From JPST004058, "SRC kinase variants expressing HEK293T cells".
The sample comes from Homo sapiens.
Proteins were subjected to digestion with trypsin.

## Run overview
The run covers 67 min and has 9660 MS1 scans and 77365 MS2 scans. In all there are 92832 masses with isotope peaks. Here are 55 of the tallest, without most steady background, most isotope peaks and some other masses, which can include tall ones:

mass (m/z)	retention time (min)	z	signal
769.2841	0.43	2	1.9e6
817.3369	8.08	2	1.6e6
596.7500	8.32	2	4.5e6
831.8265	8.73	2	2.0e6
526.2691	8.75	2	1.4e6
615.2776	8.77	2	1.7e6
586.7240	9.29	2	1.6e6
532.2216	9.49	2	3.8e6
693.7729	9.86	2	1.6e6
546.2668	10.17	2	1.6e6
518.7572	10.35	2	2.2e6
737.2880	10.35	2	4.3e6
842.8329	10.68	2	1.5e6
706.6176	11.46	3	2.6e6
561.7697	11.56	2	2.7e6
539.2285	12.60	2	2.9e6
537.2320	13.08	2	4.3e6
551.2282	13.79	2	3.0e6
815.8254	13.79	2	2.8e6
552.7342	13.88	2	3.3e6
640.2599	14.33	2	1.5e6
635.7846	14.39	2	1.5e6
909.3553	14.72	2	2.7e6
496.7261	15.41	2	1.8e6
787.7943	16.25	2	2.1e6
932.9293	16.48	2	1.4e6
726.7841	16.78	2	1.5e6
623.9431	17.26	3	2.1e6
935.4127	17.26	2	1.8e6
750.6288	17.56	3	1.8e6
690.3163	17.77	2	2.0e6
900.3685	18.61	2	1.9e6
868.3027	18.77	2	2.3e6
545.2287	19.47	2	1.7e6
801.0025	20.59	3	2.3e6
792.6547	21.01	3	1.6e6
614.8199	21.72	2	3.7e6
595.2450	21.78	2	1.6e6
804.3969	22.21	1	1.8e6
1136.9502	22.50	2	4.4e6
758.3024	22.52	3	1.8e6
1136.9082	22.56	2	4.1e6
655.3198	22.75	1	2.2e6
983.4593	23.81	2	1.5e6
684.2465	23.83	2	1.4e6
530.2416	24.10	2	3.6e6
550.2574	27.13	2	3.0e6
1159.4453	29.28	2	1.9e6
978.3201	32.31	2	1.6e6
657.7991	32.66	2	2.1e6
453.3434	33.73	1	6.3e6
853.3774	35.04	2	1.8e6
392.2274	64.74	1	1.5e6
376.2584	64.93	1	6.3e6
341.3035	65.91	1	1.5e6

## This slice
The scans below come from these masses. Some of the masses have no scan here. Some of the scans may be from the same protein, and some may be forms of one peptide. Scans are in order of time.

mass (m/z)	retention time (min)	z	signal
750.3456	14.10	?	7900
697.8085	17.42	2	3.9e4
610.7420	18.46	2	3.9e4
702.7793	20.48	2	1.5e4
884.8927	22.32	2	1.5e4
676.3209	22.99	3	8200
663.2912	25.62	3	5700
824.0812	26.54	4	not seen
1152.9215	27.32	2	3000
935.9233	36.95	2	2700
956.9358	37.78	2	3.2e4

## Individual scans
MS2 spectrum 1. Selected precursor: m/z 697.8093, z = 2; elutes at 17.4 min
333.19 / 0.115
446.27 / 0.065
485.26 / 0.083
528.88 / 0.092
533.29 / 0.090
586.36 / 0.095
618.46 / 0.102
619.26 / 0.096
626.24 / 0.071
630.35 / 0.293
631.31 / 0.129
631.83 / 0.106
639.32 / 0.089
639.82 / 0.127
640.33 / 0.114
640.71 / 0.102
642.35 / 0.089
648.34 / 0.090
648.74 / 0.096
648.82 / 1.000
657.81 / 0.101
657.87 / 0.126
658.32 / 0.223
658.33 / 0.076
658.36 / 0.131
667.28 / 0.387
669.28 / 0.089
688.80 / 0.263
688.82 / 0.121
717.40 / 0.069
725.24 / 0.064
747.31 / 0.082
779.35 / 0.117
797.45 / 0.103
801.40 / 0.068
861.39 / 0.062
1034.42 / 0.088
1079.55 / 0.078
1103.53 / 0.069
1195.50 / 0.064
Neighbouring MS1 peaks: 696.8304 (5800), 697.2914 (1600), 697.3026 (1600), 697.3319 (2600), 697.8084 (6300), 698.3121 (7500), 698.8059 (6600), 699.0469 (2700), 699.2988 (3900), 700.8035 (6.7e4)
Fragment matches:
- 333.19: y3 +ASR
- 446.27: y4 +L
- 630.35: y6 +PS
- 779.35: y7-H2O
- 667.28: b7-H3PO4
- 648.82: precursor-H3PO4++
- 688.80: precursor-H2O++
Plausible peptides:
* [Gln->pyro-Glu]-QGSGRES[Phospho]PSLASR: 80%
* [Gln->pyro-Glu]-QGS[Phospho]GRESPSLASR: 10%

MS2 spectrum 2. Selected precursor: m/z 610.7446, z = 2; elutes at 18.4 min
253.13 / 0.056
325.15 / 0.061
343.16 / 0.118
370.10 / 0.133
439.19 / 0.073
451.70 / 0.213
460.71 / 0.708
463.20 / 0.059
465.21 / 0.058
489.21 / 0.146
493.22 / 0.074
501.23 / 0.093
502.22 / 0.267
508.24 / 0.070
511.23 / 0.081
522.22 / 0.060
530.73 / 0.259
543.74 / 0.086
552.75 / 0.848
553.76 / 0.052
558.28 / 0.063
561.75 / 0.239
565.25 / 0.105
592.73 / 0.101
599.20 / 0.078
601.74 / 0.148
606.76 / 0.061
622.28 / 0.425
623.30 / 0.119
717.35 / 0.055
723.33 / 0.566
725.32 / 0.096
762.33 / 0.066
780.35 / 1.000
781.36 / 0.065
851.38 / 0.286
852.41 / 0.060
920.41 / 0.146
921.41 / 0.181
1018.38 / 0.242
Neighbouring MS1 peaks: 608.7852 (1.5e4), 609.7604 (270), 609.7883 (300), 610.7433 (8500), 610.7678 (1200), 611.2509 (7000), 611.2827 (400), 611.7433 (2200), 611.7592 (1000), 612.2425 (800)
Fragment matches:
- 508.24: y3 +M[Oxidation]WR
- 565.25: y4 +G
- 622.28: y5 +G
- 723.33: y6 +T
- 780.35: y7 +G
- 851.38: y8 +A
- 1018.38: y9 +S[Phospho]
- 370.10: b3 +TTS[Phospho]
- 599.20: b6 +AGT
- 762.33: y7-H2O
- 920.41: y9-H3PO4
- 460.71: y9-H3PO4++
- 511.23: y10-H3PO4++
- 343.16: b4-H3PO4
- 501.23: b6-H3PO4
- 561.75: precursor-H3PO4++
- 601.74: precursor-H2O++
Plausible peptides:
* TTS[Phospho]AGTGGM[Oxidation]WR: 99%

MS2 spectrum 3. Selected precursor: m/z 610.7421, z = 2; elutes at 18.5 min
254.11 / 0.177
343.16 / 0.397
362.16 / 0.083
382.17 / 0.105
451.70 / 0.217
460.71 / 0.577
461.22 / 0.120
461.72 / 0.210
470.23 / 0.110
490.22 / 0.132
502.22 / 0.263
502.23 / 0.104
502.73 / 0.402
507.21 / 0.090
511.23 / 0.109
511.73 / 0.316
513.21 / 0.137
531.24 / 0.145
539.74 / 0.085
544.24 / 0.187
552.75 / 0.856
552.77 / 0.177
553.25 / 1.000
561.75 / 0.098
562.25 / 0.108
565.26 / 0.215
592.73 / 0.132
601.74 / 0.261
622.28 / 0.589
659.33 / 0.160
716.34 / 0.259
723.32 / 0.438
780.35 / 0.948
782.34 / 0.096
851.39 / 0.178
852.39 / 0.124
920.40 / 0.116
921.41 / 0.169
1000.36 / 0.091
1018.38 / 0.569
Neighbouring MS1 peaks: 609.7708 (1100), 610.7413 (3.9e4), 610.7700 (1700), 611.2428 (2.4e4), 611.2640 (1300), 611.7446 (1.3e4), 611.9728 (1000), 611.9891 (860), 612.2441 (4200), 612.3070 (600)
Same precursor as scan 2 and at about the same time. The peaks in common include scan 2's y4, y5, y6, y7, y8 and y9.
Fragment matches:
- 565.26: y4
- 622.28: y5 +G
- 723.32: y6 +T
- 362.16: y6++
- 780.35: y7 +G
- 851.39: y8 +A
- 1018.38: y9 +S[Phospho]
- 659.33: y6-CH4SO
- 716.34: y7-CH4SO
- 920.40: y9-H3PO4
- 1000.36: y9-H2O
- 460.71: y9-H3PO4++
- 511.23: y10-H3PO4++
- 343.16: b4-H3PO4
- 561.75: precursor-H3PO4++
- 601.74: precursor-H2O++
- 562.25: precursor-H3PO4++ M+1
Plausible peptides:
* TTS[Phospho]AGTGGM[Oxidation]WR: 98%

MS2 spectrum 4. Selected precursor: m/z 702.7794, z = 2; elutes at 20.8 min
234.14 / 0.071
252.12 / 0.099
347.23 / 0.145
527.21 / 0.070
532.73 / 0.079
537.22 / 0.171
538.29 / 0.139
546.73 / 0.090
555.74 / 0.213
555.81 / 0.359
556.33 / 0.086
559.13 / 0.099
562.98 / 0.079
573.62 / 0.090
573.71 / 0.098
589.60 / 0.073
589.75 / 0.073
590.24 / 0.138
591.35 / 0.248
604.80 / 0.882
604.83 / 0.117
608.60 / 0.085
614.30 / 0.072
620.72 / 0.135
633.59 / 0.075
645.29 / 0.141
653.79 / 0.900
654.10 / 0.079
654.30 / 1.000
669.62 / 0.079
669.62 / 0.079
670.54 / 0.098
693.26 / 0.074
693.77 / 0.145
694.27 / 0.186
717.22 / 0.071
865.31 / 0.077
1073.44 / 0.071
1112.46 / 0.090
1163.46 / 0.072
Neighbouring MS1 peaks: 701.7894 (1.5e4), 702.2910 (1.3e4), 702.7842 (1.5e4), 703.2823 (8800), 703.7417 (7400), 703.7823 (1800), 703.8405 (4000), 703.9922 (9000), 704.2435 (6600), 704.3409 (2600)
Fragment matches:
- 347.23: y3 +LSK
- 591.35: y5 +PF
- 1073.44: b8-H3PO4
- 537.22: b8-H3PO4++
- 620.72: b9-H2O++
- 653.79: precursor-H3PO4++
- 693.77: precursor-H2O++
- 694.27: precursor-NH3++
Plausible peptides:
* RRS[Phospho]S[Phospho]S[Phospho]PFLSK: 70%
* another sequence or form: 30%

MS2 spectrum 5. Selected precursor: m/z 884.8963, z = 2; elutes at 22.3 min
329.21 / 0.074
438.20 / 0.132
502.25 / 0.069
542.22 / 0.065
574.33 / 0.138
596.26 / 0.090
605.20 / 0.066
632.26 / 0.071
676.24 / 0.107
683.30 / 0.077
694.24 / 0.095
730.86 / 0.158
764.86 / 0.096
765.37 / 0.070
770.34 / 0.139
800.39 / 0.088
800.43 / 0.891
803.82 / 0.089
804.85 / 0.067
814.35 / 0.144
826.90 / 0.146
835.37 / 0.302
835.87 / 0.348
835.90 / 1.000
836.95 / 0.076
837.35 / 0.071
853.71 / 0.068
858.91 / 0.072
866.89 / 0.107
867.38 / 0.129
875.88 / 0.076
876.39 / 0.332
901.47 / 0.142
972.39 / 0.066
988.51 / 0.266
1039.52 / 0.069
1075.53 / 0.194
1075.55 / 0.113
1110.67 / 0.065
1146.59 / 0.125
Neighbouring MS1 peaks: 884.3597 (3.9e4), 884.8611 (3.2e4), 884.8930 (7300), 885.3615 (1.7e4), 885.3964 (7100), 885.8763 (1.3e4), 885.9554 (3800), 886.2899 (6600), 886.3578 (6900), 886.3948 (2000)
Fragment matches:
- 574.33: y5
- 800.43: y7 +PE
- 901.47: y8 +T
- 988.51: y9 +S
- 1075.53: y10 +S
- 1146.59: y11 +A
- 694.24: b7
- 764.86: y15-H3PO4++
- 804.85: y15-H2O++
- 800.39: y16-H3PO4++
- 438.20: b5-H3PO4
- 605.20: b6-H2O
- 596.26: b7-H3PO4
- 676.24: b7-H2O
- 683.30: b8-H3PO4
- 770.34: b9-H3PO4
- 835.90: precursor-H3PO4++
- 875.88: precursor-H2O++
- 876.39: precursor-NH3++
Plausible peptides:
* AAS[Phospho]PESASSTPESLQAR: 60%
* AASPES[Phospho]ASSTPESLQAR: 40%

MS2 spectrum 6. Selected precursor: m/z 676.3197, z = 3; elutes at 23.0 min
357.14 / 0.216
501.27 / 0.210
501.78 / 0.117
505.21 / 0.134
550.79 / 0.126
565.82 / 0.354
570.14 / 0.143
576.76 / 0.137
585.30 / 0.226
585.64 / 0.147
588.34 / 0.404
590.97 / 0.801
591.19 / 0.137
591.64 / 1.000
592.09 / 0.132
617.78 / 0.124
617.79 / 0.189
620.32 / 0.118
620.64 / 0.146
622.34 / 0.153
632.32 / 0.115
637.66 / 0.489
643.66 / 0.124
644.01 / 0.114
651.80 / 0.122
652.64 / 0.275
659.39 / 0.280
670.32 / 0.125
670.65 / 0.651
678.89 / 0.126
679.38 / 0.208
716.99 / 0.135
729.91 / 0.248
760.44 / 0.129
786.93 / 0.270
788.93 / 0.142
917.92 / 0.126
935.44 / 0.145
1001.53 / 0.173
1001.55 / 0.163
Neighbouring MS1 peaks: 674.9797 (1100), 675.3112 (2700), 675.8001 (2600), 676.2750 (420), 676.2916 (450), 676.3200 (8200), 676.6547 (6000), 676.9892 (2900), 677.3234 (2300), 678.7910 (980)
Fragment matches:
- 588.34: y6
- 659.39: y7 +A
- 760.44: y8 +T
- 1001.53: y11 +PGS
- 501.27: y11++
- 622.34: y13++ +NK
- 678.89: y14++ +L
- 786.93: y16++ +DT
- 652.64: y19+++ +S[Phospho]SE
- 570.14: b5
- 357.14: b4-H3PO4
- 917.92: b19-H2O++
- 643.66: precursor-H3PO4+++
- 670.32: precursor-H2O+++
- 670.65: precursor-NH3+++
Plausible peptides:
* AS[Phospho]SEDTLNKPGSTAASGVVR: 55%
* ASS[Phospho]EDTLNKPGSTAASGVVR: 35%

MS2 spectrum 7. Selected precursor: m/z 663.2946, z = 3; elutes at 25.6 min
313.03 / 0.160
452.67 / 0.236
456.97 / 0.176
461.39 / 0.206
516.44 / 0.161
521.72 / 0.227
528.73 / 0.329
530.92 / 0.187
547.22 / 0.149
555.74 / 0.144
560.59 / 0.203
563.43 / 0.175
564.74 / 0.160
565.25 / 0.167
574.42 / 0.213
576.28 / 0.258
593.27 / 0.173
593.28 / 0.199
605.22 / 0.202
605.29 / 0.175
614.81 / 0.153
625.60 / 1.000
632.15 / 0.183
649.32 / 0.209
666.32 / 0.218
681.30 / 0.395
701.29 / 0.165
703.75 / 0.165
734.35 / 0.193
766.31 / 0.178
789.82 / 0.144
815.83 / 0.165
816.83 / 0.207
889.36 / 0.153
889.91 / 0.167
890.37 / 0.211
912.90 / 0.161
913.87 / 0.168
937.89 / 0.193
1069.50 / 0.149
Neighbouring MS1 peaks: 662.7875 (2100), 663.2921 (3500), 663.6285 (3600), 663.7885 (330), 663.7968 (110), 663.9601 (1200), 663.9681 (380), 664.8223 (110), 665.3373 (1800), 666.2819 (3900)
Fragment matches:
- 701.29: y12++
- 815.83: y15++ +TAG
- 889.36: y16++ +F
- 937.89: y17++ +P
- 625.60: y17+++
- 1069.50: b11-NH3
Plausible peptides:
* LPFTAGANGEQKDS[Phospho]DTEK: 40%
* LPFTAGANGEQKDSDT[Phospho]EK: 15%
* another sequence or form: 45%

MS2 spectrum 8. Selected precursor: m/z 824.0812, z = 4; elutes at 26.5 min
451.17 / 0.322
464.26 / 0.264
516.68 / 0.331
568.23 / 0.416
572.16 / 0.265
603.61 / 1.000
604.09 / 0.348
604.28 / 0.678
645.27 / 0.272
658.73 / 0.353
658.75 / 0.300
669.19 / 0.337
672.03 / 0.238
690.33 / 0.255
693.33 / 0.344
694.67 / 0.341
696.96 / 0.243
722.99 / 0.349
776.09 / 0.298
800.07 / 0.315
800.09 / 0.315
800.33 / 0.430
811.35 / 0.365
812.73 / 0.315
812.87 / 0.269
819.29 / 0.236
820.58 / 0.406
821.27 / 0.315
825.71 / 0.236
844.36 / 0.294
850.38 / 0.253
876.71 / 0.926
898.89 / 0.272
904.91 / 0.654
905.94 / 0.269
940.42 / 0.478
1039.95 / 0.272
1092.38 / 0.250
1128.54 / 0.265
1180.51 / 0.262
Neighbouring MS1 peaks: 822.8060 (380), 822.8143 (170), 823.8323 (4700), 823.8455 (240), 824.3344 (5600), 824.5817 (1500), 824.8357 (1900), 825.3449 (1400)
Fragment matches: none made
Plausible peptides: unidentified

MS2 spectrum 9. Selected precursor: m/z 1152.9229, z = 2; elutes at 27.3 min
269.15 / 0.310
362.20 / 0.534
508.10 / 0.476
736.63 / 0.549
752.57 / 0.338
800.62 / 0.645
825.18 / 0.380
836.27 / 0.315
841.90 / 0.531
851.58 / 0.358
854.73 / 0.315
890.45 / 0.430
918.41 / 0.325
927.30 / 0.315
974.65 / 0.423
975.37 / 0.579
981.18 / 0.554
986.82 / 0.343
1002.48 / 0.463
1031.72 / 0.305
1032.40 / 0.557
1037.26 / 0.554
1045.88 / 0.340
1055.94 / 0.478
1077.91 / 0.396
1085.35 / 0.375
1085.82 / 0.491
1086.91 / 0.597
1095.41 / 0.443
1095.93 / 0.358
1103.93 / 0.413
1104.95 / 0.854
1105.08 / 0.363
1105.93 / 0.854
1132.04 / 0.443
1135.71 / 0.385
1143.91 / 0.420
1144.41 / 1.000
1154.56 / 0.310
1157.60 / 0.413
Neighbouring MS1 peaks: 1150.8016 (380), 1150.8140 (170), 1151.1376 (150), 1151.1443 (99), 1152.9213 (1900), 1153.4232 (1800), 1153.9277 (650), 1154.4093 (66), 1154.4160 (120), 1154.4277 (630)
Fragment matches:
- 1032.40: y8
- 1103.93: precursor-H3PO4++
- 1143.91: precursor-H2O++
- 1144.41: precursor-NH3++
Plausible peptides:
* QDDSPSGASY[Phospho]GQDYDLS[Phospho]PSR: 10%
* QDDS[Phospho]PSGASYGQDYDLS[Phospho]PSR: 5%
* QDDSPSGASY[Phospho]GQDY[Phospho]DLSPSR: 5%
* QDDSPSGAS[Phospho]YGQDYDLS[Phospho]PSR: 5%
* another sequence or form: 75%

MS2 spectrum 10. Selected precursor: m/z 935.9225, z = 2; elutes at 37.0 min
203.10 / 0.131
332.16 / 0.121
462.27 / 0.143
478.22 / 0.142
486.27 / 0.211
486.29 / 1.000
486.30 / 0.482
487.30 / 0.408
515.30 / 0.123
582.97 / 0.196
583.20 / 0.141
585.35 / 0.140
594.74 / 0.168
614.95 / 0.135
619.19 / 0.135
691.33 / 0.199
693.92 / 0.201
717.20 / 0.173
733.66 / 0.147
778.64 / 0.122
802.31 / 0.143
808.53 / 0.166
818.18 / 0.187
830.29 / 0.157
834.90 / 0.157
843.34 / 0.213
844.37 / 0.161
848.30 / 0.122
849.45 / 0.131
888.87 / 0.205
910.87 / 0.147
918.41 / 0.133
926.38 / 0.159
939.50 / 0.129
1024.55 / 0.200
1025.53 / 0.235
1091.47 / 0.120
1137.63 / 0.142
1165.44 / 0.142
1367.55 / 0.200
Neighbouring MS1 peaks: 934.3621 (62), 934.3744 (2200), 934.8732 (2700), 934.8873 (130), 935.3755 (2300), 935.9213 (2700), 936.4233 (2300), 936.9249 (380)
Fragment matches:
- 486.29: y4
- 585.35: y5 +V
- 203.10: b2 +TT
- 848.30: b7
- 717.20: b6-H2O
- 830.29: b7-H2O
- 1367.55: b12-H2O
Plausible peptides:
* TTY[Phospho]DSSLSSYTVPLEK: 40%
* TTYDSSLS[Phospho]SYTVPLEK: 10%
* TTYDS[Phospho]SLSSYTVPLEK: 10%
* TTYDSS[Phospho]LSSYTVPLEK: 10%
* another sequence or form: 30%

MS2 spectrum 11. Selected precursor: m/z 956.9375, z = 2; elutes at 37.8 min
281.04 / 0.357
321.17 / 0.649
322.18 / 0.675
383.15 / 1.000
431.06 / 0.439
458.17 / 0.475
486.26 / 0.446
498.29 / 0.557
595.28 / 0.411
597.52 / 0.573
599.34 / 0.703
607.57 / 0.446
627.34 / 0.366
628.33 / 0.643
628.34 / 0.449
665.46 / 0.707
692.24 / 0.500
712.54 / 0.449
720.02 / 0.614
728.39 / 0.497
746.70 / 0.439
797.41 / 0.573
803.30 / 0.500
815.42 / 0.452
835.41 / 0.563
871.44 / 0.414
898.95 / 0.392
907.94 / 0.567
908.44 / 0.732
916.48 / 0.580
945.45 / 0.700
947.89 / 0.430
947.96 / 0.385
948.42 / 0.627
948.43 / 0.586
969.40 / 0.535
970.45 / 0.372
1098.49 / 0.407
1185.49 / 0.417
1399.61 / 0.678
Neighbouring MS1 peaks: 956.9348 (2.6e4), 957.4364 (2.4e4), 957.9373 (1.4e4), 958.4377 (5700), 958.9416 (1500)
Fragment matches:
- 969.40: y9
- 1185.49: y11 +SE
- 1399.61: y13 +LT
- 627.34: b6
- 728.39: b7 +T
- 815.42: b8 +S
- 871.44: y9-H3PO4
- 383.15: b4-H2O
- 797.41: b8-H2O
- 599.34: a6
- 907.94: precursor-H3PO4++
- 948.42: precursor-NH3++
- 908.44: precursor-H3PO4++ M+1
Plausible peptides:
* EVDGLLTSEPMGS[Phospho]PVSSK: 60%
* EVDGLLTSEPMGSPVSS[Phospho]K: 15%
* EVDGLLTSEPMGSPVS[Phospho]SK: 15%

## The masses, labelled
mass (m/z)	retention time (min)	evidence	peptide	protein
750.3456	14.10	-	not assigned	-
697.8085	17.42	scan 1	[Gln->pyro-Glu]-QGSGRES[Phospho]PSLASR (site uncertain)	ATXN2L
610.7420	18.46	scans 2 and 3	TTS[Phospho]AGTGGM[Oxidation]WR	SEC61B
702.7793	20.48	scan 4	RRS[Phospho]S[Phospho]S[Phospho]PFLSK (uncertain)	CDK12, if the peptide is right
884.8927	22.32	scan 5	AAS[Phospho]PESASSTPESLQAR (site uncertain)	CENPT
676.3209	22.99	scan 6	AS[Phospho]SEDTLNKPGSTAASGVVR (site uncertain)	SPECC1
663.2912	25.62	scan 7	LPFTAGANGEQKDS[Phospho]DTEK (only a guess)	ANKRD11, if the peptide is right
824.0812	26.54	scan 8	not assigned	-
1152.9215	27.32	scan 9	QDDSPSGASY[Phospho]GQDYDLS[Phospho]PSR (only a guess)	CDK12, if the peptide is right
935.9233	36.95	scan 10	TTY[Phospho]DSSLSSYTVPLEK (only a guess)	ATXN2L, if the peptide is right
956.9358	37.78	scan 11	EVDGLLTSEPMGS[Phospho]PVSSK (site uncertain)	ATXN2L

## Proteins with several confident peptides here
- Scans 1 and 11: 2 peptides of Ataxin-2-like protein (ATXN2L, Q8WWM7). These scans cover residues 333-345 and 582-599 of its 1075 residues. Scan 10 may belong here too.